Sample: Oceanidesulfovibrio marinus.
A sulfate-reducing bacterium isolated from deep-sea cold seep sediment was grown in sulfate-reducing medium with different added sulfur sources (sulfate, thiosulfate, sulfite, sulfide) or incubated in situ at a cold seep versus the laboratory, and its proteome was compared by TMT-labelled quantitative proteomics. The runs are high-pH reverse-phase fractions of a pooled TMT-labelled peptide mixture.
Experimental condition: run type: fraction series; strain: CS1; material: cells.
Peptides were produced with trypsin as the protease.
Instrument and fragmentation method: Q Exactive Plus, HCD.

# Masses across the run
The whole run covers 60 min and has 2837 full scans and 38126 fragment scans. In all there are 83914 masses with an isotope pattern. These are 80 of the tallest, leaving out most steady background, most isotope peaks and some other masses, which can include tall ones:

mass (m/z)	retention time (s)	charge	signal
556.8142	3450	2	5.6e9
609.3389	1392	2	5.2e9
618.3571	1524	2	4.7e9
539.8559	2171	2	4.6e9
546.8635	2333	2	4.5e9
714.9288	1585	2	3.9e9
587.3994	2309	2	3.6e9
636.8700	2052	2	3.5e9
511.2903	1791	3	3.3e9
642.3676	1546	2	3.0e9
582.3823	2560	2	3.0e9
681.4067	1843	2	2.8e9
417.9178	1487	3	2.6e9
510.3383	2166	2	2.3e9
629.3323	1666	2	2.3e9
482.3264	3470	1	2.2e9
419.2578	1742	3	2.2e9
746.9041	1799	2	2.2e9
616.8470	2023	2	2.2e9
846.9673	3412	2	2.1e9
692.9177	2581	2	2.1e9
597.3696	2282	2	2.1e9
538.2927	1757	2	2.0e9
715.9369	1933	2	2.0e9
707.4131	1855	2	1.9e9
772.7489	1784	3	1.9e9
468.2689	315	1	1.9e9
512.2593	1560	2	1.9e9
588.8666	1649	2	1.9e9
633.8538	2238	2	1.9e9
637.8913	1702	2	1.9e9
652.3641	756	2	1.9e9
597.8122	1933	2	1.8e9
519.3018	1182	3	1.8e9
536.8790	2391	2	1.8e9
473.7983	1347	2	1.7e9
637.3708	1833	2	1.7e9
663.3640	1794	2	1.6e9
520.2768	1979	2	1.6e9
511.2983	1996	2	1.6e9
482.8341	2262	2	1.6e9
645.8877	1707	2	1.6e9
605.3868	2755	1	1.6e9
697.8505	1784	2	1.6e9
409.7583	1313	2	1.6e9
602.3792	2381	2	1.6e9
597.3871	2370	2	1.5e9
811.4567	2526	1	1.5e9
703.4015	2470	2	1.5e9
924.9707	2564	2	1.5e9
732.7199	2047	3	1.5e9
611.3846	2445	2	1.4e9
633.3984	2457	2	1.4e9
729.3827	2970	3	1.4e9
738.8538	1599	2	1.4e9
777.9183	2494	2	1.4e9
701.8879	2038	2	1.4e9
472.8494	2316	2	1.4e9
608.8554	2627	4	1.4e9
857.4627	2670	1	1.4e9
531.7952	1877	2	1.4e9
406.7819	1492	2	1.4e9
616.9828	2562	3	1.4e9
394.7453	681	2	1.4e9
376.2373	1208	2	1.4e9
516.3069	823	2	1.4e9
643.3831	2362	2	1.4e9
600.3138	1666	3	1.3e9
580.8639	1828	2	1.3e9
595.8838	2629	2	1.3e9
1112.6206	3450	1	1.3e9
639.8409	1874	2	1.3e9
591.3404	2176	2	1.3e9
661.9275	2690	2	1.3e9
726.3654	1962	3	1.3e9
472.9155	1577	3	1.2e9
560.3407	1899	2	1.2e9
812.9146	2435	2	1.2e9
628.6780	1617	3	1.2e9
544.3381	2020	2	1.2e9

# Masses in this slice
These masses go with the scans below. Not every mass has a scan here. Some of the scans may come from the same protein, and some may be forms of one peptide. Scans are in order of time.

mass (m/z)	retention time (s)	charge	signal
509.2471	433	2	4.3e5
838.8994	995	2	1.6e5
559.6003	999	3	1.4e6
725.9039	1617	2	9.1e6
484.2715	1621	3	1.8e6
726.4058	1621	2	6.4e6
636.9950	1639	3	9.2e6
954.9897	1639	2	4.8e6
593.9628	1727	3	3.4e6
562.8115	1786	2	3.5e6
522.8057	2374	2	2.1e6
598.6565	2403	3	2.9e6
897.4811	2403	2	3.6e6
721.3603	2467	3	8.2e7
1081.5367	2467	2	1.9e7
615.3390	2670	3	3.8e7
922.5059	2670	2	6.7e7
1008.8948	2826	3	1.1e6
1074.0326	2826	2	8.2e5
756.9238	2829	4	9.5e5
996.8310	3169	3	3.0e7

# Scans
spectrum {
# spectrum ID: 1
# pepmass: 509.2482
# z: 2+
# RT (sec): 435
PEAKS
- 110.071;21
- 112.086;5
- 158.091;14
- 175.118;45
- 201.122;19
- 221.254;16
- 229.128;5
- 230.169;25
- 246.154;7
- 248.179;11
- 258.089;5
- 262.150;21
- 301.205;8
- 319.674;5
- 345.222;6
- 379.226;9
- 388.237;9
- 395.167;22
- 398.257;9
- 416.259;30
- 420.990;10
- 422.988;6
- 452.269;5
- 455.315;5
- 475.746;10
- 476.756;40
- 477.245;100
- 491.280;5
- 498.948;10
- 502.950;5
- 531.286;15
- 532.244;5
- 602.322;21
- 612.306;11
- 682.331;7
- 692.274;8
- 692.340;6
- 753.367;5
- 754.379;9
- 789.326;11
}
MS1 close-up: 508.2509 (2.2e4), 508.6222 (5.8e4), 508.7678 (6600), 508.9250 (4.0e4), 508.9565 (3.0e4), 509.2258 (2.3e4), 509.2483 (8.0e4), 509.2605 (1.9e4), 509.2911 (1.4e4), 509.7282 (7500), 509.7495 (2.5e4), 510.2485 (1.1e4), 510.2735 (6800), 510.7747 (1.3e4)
Proposed peptide: unidentified

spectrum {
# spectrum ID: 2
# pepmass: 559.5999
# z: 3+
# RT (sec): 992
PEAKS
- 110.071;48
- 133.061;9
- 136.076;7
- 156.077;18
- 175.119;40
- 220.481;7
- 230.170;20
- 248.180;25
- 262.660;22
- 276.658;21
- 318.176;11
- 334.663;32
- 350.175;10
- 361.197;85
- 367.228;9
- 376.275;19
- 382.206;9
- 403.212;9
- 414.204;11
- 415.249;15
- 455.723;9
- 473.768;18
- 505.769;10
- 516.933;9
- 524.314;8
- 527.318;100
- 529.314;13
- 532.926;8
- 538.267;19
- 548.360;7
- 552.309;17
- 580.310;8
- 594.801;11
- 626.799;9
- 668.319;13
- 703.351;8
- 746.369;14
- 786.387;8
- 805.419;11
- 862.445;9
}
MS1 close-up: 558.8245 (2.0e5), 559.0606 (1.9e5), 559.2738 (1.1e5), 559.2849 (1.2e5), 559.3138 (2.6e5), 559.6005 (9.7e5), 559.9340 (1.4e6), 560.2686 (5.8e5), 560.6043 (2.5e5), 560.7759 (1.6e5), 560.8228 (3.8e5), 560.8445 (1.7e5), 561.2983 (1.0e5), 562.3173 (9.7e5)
Proposed peptide: [TMT6plex]-HADDM[Oxidation]GPQEYIR [98%]
Protein: GNAT family N-acetyltransferase (E8L03_20065, A0ABX6NKE5)
Ion assignments: 110.071: imm H, 136.076: imm Y, 175.119: y1, 230.170: tag ion, 334.663: b4^2, 367.228: b1, 403.212: y6^2, 538.267: parent-CH4SO^3, 580.310: y4, 668.319: b4, 805.419: y6, 862.445: y7

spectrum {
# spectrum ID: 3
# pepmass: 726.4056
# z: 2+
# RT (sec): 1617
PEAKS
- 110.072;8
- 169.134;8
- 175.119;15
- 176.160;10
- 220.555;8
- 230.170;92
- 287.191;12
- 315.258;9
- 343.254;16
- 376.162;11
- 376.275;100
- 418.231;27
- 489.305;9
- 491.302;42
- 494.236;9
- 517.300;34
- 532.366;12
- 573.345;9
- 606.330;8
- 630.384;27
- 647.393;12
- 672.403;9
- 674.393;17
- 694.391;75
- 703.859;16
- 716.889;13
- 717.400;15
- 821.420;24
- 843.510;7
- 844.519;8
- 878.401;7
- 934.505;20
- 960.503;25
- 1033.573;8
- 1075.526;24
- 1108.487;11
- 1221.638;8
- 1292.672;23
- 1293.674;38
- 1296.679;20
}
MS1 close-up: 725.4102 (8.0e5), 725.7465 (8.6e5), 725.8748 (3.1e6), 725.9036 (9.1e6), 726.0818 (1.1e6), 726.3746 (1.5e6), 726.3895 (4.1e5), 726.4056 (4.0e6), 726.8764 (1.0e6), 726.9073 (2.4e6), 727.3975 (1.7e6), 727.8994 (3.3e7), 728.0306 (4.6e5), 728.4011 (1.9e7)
Proposed peptide: [TMT6plex]-GMVLSQDDK[TMT6plex] with an M+1 precursor [99%]
Protein: Tetratricopeptide repeat protein (DQK91_17545, A0A6P1ZC57)
Ion assignments: 230.170: tag ion, 287.191: b1, 376.275: y1, 418.231: b2, 489.305: a3, 491.302: y2, 517.300: b3, 606.330: y3, 630.384: b4, 716.889: parent-H2O^2, 821.420: y5, 934.505: y6, 960.503: b7, 1033.573: y7, 1075.526: b8

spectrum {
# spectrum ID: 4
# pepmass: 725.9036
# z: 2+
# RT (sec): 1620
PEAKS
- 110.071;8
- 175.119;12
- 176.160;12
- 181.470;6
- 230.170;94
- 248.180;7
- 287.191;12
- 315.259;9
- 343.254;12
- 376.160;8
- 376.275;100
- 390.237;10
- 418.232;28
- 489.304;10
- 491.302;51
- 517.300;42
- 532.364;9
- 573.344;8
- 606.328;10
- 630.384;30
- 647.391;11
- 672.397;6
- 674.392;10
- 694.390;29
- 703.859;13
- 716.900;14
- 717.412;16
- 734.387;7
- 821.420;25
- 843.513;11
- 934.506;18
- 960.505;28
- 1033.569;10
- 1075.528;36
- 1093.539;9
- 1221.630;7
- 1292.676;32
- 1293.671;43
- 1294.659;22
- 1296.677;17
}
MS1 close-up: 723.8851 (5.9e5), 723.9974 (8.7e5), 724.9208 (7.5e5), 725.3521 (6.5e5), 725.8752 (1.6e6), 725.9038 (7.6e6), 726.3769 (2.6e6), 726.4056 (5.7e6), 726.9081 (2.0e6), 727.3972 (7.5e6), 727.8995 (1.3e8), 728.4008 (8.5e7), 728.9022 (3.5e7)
Proposed peptide: [TMT6plex]-GMVLSQDDK[TMT6plex] [99%]
Protein: Tetratricopeptide repeat protein (DQK91_17545, A0A6P1ZC57)
Ion assignments: 230.170: tag ion, 287.191: b1, 376.275: y1, 390.237: a2, 418.232: b2, 489.304: a3, 491.302: y2, 517.300: b3, 606.328: y3, 630.384: b4, 716.900: parent-H2O^2, 717.412: b5, 734.387: y4, 821.420: y5, 934.506: y6, 960.505: b7, 1033.569: y7, 1075.528: b8

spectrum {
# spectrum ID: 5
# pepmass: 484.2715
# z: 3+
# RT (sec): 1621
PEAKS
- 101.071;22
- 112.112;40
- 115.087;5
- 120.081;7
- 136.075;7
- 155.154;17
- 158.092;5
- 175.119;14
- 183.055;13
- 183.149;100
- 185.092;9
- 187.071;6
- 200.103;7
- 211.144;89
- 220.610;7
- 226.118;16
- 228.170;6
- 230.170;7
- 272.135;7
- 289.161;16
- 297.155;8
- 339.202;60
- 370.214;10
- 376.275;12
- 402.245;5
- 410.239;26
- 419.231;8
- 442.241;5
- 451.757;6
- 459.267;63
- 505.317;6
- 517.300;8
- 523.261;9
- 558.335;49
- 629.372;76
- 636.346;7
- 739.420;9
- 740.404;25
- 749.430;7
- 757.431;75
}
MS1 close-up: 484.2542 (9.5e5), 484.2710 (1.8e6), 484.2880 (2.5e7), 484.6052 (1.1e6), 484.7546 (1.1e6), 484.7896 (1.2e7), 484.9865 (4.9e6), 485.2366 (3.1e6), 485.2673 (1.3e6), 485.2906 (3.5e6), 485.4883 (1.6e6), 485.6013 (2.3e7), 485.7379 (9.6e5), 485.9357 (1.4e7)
Proposed peptide: [TMT6plex]-GMVLSQDDK[TMT6plex] [90%]
Protein: Tetratricopeptide repeat protein (DQK91_17545, A0A6P1ZC57)
Ion assignments: 101.071: imm Q, 230.170: tag ion, 376.275: y1, 517.300: b3

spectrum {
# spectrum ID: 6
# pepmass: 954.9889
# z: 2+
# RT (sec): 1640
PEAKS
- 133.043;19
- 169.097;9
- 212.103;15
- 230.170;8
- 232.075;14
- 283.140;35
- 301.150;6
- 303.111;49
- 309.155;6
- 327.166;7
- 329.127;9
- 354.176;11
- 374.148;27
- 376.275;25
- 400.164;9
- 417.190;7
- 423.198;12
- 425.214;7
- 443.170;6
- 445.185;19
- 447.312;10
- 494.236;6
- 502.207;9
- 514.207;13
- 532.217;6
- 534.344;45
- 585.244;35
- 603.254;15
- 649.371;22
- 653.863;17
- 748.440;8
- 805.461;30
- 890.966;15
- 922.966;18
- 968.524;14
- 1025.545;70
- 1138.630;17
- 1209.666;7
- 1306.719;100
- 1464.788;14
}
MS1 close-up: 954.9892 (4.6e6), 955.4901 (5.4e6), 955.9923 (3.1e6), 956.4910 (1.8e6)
Proposed peptide: AAC[Carbamidomethyl]AAGTPAIGYGVDSAK[TMT6plex] [99%]
Protein: BMP family ABC transporter substrate-binding protein (E8L03_18100, A0ABX6NJ83)
Ion assignments: 133.043: imm C(cam), 169.097: internal PA, 230.170: tag ion, 232.075: internal AC[Carbamidomethyl], 301.150: internal AAGT, 303.111: b3, 327.166: internal AGTP, 374.148: b4, 376.275: y1, 417.190: a5, 445.185: b5, 447.312: y2, 502.207: b6, 534.344: y3, 585.244: b7-H2O, 603.254: b7, 649.371: y4, 653.863: y11^2, 748.440: y5, 805.461: y6, 968.524: y7, 1025.545: y8, 1138.630: y9, 1209.666: y10, 1306.719: y11, 1464.788: y13

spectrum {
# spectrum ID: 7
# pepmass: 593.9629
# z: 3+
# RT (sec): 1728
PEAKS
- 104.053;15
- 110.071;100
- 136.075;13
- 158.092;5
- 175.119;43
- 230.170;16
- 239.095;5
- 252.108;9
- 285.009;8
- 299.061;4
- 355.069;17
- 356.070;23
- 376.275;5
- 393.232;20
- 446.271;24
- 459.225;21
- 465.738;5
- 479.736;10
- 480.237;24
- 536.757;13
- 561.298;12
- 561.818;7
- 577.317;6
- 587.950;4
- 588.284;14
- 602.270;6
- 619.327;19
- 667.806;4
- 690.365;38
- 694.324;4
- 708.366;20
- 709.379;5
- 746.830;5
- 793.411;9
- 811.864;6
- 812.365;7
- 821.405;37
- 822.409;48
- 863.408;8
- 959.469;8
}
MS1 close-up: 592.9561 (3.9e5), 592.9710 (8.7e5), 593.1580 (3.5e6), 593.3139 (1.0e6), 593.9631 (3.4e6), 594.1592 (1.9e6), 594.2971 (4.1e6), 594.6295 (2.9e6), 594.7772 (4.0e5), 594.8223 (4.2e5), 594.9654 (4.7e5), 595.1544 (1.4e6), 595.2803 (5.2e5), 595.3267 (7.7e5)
Proposed peptide: [TMT6plex]-YPEAMHNFDTAVR [99%]
Protein: Tetratricopeptide repeat protein (DQK91_17545, A0A6P1ZC57)
Ion assignments: 104.053: imm M, 110.071: imm H, 136.075: imm Y, 158.092: y1-NH3, 175.119: y1, 230.170: tag ion, 252.108: internal HN, 393.232: b1, 446.271: y4, 479.736: b6^2, 480.237: y8^2, 536.757: b7^2, 561.298: y5, 587.950: parent-H2O^3, 588.284: parent-NH3^3, 619.327: b3, 667.806: b9^2, 690.365: b4, 694.324: y12^2, 708.366: y6, 793.411: a5, 821.405: b5, 822.409: y7, 959.469: y8

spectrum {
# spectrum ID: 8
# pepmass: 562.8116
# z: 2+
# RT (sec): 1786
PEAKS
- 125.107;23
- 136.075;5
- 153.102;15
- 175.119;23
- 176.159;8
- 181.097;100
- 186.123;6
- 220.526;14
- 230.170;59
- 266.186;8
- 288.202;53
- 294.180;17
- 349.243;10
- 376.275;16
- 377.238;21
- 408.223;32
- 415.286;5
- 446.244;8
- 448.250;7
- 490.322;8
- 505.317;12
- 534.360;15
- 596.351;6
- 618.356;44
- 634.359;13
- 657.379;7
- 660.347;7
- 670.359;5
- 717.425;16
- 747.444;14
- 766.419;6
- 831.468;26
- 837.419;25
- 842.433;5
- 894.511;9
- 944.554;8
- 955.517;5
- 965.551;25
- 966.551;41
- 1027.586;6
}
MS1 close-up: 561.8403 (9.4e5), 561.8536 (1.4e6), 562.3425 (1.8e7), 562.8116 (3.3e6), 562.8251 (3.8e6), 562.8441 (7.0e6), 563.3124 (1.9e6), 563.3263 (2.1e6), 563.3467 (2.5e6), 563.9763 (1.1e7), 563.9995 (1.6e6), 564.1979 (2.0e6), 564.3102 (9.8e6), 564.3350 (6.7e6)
Proposed peptide: [TMT6plex]-TDLYDLR [30%]
Protein: GNAT family N-acetyltransferase (E8L03_20065, A0ABX6NKE5), if the peptide is right
Ion assignments: 136.075: imm Y, 175.119: y1, 230.170: tag ion, 288.202: y2, 446.244: b2, 837.419: b5

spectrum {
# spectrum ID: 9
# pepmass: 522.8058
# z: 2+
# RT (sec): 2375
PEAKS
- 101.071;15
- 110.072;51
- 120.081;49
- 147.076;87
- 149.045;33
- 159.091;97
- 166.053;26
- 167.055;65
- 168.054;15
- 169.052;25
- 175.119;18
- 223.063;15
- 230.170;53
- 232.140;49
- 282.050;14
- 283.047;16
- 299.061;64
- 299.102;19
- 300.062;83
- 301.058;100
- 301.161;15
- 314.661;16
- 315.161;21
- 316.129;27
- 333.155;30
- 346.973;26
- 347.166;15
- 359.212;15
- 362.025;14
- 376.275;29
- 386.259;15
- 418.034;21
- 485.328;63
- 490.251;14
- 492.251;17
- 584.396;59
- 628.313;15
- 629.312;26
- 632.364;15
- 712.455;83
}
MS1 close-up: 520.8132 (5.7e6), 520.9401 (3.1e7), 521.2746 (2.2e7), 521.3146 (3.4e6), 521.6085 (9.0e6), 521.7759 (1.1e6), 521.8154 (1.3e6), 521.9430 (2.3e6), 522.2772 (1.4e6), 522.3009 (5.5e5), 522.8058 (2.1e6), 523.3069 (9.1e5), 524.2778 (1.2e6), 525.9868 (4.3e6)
Proposed peptide: [TMT6plex]-VGVVQWQ [95%]
Protein: GNAT family N-acetyltransferase (E8L03_20065, A0ABX6NKE5)
Ion assignments: 101.071: imm Q, 147.076: y1, 159.091: imm W, 230.170: tag ion, 316.129: y2-NH3, 333.155: y2, 386.259: b2, 485.328: b3, 584.396: b4, 712.455: b5

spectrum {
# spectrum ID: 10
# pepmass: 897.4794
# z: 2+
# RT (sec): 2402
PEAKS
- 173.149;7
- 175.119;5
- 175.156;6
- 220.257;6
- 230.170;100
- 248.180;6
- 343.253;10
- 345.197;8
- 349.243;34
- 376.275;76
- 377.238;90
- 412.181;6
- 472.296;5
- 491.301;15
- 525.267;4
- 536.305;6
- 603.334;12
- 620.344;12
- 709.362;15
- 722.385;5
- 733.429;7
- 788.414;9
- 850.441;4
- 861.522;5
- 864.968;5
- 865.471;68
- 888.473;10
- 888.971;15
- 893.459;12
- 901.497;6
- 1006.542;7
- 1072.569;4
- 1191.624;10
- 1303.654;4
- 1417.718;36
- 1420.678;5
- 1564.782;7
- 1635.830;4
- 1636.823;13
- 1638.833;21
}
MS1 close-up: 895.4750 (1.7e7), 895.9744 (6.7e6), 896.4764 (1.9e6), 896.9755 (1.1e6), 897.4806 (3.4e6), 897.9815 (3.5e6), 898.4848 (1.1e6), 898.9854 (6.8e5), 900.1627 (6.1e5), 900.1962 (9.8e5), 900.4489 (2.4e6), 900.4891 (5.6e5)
Proposed peptide: [TMT6plex]-FPEGQIC[Carbamidomethyl]IEDK[TMT6plex] [99%]
Protein: GNAT family N-acetyltransferase (E8L03_20065, A0ABX6NKE5)
Ion assignments: 230.170: tag ion, 349.243: a1, 376.275: y1, 377.238: b1, 412.181: internal PEGQ, 491.301: y2, 525.267: internal PEGQI, 603.334: b3, 620.344: y3, 709.362: y10^2, 733.429: y4, 788.414: b5, 888.473: parent-H2O^2, 888.971: parent-NH3^2, 893.459: y5, 901.497: b6, 1006.542: y6, 1191.624: y8, 1303.654: b9, 1417.718: y10

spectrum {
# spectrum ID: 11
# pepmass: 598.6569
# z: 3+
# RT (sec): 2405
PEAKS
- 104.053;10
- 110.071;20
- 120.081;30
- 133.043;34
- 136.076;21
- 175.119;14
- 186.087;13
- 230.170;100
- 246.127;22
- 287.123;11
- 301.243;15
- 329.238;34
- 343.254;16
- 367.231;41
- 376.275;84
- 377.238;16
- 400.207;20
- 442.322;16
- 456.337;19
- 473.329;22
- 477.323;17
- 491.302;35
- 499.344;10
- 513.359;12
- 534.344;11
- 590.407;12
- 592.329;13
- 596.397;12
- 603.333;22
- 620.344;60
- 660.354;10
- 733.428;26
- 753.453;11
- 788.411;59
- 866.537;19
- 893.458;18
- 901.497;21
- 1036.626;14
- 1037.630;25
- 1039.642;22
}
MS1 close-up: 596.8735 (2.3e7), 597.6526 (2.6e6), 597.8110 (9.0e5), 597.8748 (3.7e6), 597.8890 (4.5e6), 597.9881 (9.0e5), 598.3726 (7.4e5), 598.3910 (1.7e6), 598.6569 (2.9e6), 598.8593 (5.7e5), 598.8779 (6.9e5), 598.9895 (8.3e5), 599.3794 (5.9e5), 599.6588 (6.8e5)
The same neutral mass as scan 10, in a different charge state and at about the same time. The peaks in common include scan 10's b3, b5, b6, y1, y2, y3, y4 and y5.
Proposed peptide: [TMT6plex]-FPEGQIC[Carbamidomethyl]IEDK[TMT6plex] [99%]
Protein: GNAT family N-acetyltransferase (E8L03_20065, A0ABX6NKE5)
Ion assignments: 120.081: imm F, 133.043: imm C(cam), 230.170: tag ion, 376.275: y1, 377.238: b1, 491.302: y2, 603.333: b3, 620.344: y3, 660.354: b4, 733.428: y4, 788.411: b5, 893.458: y5, 901.497: b6

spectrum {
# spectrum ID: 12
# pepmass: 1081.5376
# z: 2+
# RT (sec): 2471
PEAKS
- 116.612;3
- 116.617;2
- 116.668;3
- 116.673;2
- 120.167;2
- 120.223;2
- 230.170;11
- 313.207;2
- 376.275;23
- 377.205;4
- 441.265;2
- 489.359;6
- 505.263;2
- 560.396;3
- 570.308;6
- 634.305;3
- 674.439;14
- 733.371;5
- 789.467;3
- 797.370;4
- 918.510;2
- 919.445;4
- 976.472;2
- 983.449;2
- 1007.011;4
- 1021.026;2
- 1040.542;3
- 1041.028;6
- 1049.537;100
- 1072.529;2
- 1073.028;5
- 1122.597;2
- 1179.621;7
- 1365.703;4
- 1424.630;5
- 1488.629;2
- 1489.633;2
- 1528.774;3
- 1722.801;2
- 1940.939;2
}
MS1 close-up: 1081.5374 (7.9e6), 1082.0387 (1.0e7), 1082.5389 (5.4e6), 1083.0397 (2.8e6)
Proposed peptide: [TMT6plex]-M[Oxidation]QEYWGGFEDNAIK[TMT6plex] [99%]
Protein: BMP family ABC transporter substrate-binding protein (E8L03_18100, A0ABX6NJ83)
Ion assignments: 230.170: tag ion, 376.275: y1, 377.205: b1, 441.265: b2-CH4SO, 489.359: y2, 505.263: b2, 560.396: y3, 570.308: b3-CH4SO, 634.305: b3, 674.439: y4, 733.371: b4-CH4SO, 789.467: y5, 797.370: b4, 918.510: y6, 919.445: b5-CH4SO, 976.472: b6-CH4SO, 983.449: b5, 1049.537: parent-CH4SO^2, 1072.529: parent-H2O^2, 1073.028: parent-NH3^2, 1122.597: y8, 1179.621: y9, 1365.703: y10, 1424.630: b10-CH4SO, 1488.629: b10, 1489.633: b10 iso1, 1528.774: y11, 1722.801: b13-CH4SO

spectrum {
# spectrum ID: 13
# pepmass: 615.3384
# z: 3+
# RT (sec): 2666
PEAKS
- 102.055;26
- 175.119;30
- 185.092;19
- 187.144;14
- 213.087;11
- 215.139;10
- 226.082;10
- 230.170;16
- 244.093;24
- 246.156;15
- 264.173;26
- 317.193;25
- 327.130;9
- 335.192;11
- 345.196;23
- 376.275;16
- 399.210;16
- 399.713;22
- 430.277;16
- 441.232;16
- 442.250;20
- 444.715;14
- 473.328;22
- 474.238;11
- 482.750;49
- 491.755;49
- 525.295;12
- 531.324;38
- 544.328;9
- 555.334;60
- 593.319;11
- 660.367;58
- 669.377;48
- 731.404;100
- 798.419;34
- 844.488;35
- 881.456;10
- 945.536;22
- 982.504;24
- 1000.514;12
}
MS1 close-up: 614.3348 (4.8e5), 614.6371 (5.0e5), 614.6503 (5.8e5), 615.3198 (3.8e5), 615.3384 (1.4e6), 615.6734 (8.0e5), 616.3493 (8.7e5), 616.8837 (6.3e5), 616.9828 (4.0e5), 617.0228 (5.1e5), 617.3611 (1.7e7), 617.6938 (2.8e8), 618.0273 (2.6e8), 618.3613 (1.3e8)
Proposed peptide: [TMT6plex]-DPINETTLAETLAAR [99%]
Protein: BMP family ABC transporter substrate-binding protein (E8L03_18100, A0ABX6NJ83)
Ion assignments: 102.055: imm E, 175.119: y1, 187.144: internal TL-CO, 215.139: internal TL, 226.082: internal NE-H2O, 230.170: tag ion, 244.093: internal NE, 246.156: y2, 317.193: y3, 345.196: b1, 430.277: y4, 442.250: b2, 531.324: y5, 555.334: b3, 660.367: y6, 669.377: b4, 731.404: y7, 798.419: b5, 844.488: y8, 881.456: b6-H2O, 945.536: y9, 982.504: b7-H2O, 1000.514: b7

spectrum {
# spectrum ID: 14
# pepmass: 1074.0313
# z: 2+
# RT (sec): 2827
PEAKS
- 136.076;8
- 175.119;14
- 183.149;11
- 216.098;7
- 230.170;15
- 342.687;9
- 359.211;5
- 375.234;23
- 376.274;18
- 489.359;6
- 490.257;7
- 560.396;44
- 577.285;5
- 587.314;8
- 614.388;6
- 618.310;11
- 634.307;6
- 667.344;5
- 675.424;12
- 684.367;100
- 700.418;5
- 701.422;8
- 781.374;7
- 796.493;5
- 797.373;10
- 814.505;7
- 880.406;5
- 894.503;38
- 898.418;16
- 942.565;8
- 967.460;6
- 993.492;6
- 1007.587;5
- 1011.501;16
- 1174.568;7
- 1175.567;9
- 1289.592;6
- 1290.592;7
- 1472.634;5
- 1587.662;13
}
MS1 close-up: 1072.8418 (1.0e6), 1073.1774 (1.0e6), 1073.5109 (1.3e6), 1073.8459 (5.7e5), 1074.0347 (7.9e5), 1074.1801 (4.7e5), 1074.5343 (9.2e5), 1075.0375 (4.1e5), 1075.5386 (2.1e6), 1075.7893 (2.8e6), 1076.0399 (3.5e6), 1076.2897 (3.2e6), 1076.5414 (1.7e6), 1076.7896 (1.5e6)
Against scan 12, the neutral mass is about 15.01 Da lighter. The peaks in common include that scan's y1, y2 and y3.
Proposed peptide: [TMT6plex]-MQEYWGGFEDN[Deamidated]AIK[TMT6plex] [99%]
Protein: BMP family ABC transporter substrate-binding protein (E8L03_18100, A0ABX6NJ83)
Ion assignments: 136.076: imm Y, 230.170: tag ion, 376.274: y1, 489.359: y2, 560.396: y3, 618.310: b3, 675.424: y4, 781.374: b4, 967.460: b5, 1472.634: b10, 1587.662: b11

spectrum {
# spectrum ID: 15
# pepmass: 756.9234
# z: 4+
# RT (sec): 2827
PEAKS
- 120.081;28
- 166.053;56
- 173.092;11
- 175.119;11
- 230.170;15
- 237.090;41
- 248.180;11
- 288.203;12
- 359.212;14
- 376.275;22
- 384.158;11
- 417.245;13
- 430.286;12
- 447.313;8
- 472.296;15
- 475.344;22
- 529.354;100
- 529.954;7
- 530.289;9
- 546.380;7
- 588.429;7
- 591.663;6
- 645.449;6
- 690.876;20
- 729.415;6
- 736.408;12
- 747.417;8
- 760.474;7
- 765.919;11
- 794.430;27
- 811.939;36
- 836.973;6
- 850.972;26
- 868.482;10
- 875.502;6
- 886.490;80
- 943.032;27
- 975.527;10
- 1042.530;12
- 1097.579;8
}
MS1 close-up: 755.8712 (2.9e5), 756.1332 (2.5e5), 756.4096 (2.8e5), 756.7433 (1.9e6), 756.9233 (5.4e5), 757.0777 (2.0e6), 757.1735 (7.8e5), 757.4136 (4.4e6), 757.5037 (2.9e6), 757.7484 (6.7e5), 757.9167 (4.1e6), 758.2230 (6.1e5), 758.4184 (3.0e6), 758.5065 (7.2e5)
Proposed peptide: [TMT6plex]-IRPQLQADGGDIELVDVTDDGIVK[TMT6plex] [90%]
Protein: NifU family protein (DQK91_00555, A0A6P1ZM88)
Ion assignments: 230.170: tag ion, 376.275: y1, 475.344: y2, 588.429: y3, 645.449: y4, 690.876: b11^2, 747.417: b12^2, 760.474: y5, 811.939: b13^2, 868.482: b14^2, 875.502: y6, 975.527: b16^2

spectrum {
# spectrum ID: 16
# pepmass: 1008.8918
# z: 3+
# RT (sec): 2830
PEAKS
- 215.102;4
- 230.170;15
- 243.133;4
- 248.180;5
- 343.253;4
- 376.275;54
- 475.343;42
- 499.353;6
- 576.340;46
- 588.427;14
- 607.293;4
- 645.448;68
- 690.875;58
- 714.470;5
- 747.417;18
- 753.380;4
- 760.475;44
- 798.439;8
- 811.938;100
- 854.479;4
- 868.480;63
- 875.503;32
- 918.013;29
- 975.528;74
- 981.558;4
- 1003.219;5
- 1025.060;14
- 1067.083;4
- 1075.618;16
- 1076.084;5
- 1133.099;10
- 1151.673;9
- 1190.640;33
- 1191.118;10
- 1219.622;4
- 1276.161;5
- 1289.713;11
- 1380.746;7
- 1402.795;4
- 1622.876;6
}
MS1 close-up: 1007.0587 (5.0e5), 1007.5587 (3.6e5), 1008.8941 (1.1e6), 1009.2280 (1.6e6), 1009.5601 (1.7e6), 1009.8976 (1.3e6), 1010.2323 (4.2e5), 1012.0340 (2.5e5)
Same neutral mass as scan 15, in a different charge state and at about the same time. Recurring here: scan 15's b14^2, b16^2, y1, y2, y3, y4, y5 and y6.
Proposed peptide: [TMT6plex]-IRPQLQADGGDIELVDVTDDGIVK[TMT6plex] [99%]
Protein: NifU family protein (DQK91_00555, A0A6P1ZM88)
Ion assignments: 215.102: internal VD, 230.170: tag ion, 243.133: internal IE, 343.253: b1, 376.275: y1, 475.343: y2, 499.353: b2, 576.340: b8^2, 588.427: y3, 645.448: y4, 690.875: b11^2, 747.417: b12^2, 760.475: y5, 811.938: b13^2, 868.480: b14^2, 875.503: y6, 918.013: b15^2, 975.528: b16^2, 1003.219: parent-NH3^3, 1025.060: b17^2, 1075.618: y8, 1133.099: b19^2, 1151.673: b8, 1190.640: y9, 1289.713: y10, 1380.746: b11, 1402.795: y11, 1622.876: b13

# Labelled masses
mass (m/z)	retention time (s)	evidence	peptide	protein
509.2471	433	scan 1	unlabelled	-
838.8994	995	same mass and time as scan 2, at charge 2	[TMT6plex]-HADDM[Oxidation]GPQEYIR	GNAT family N-acetyltransferase (A0ABX6NKE5)
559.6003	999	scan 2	[TMT6plex]-HADDM[Oxidation]GPQEYIR	GNAT family N-acetyltransferase (A0ABX6NKE5)
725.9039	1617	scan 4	[TMT6plex]-GMVLSQDDK[TMT6plex]	Tetratricopeptide repeat protein (A0A6P1ZC57)
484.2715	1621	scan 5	[TMT6plex]-GMVLSQDDK[TMT6plex]	Tetratricopeptide repeat protein (A0A6P1ZC57)
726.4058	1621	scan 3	[TMT6plex]-GMVLSQDDK[TMT6plex] with an M+1 precursor	Tetratricopeptide repeat protein (A0A6P1ZC57)
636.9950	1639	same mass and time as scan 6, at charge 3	AAC[Carbamidomethyl]AAGTPAIGYGVDSAK[TMT6plex]	BMP family ABC transporter substrate-binding protein (A0ABX6NJ83)
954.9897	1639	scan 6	AAC[Carbamidomethyl]AAGTPAIGYGVDSAK[TMT6plex]	BMP family ABC transporter substrate-binding protein (A0ABX6NJ83)
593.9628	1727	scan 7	[TMT6plex]-YPEAMHNFDTAVR	Tetratricopeptide repeat protein (A0A6P1ZC57)
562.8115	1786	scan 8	[TMT6plex]-TDLYDLR (only a guess)	GNAT family N-acetyltransferase (A0ABX6NKE5), if the peptide is right
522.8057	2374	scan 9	[TMT6plex]-VGVVQWQ	GNAT family N-acetyltransferase (A0ABX6NKE5)
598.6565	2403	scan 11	[TMT6plex]-FPEGQIC[Carbamidomethyl]IEDK[TMT6plex]	GNAT family N-acetyltransferase (A0ABX6NKE5)
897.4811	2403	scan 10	[TMT6plex]-FPEGQIC[Carbamidomethyl]IEDK[TMT6plex]	GNAT family N-acetyltransferase (A0ABX6NKE5)
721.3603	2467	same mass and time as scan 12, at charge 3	[TMT6plex]-M[Oxidation]QEYWGGFEDNAIK[TMT6plex]	BMP family ABC transporter substrate-binding protein (A0ABX6NJ83)
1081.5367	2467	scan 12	[TMT6plex]-M[Oxidation]QEYWGGFEDNAIK[TMT6plex]	BMP family ABC transporter substrate-binding protein (A0ABX6NJ83)
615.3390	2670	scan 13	[TMT6plex]-DPINETTLAETLAAR	BMP family ABC transporter substrate-binding protein (A0ABX6NJ83)
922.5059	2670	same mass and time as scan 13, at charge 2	[TMT6plex]-DPINETTLAETLAAR	BMP family ABC transporter substrate-binding protein (A0ABX6NJ83)
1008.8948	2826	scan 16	[TMT6plex]-IRPQLQADGGDIELVDVTDDGIVK[TMT6plex]	NifU family protein (A0A6P1ZM88)
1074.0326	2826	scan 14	[TMT6plex]-MQEYWGGFEDN[Deamidated]AIK[TMT6plex]	BMP family ABC transporter substrate-binding protein (A0ABX6NJ83)
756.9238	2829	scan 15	[TMT6plex]-IRPQLQADGGDIELVDVTDDGIVK[TMT6plex]	NifU family protein (A0A6P1ZM88)
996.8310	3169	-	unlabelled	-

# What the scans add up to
- Scans 2, 9, 10 and 11: 3 peptides of GNAT family N-acetyltransferase (E8L03_20065, A0ABX6NKE5). These scans cover residues 50-60, 150-161 and 227-233 of its 511 residues. Scan 8 may belong here too.
- Scans 3, 4, 5 and 7: 2 peptides of Tetratricopeptide repeat protein (DQK91_17545, A0A6P1ZC57). These scans cover residues 166-178 and 335-343 of its 473 residues.
- Scans 6, 12, 13 and 14: 3 peptides of BMP family ABC transporter substrate-binding protein (E8L03_18100, A0ABX6NJ83). These scans cover residues 206-220, 237-254 and 286-299 of its 370 residues.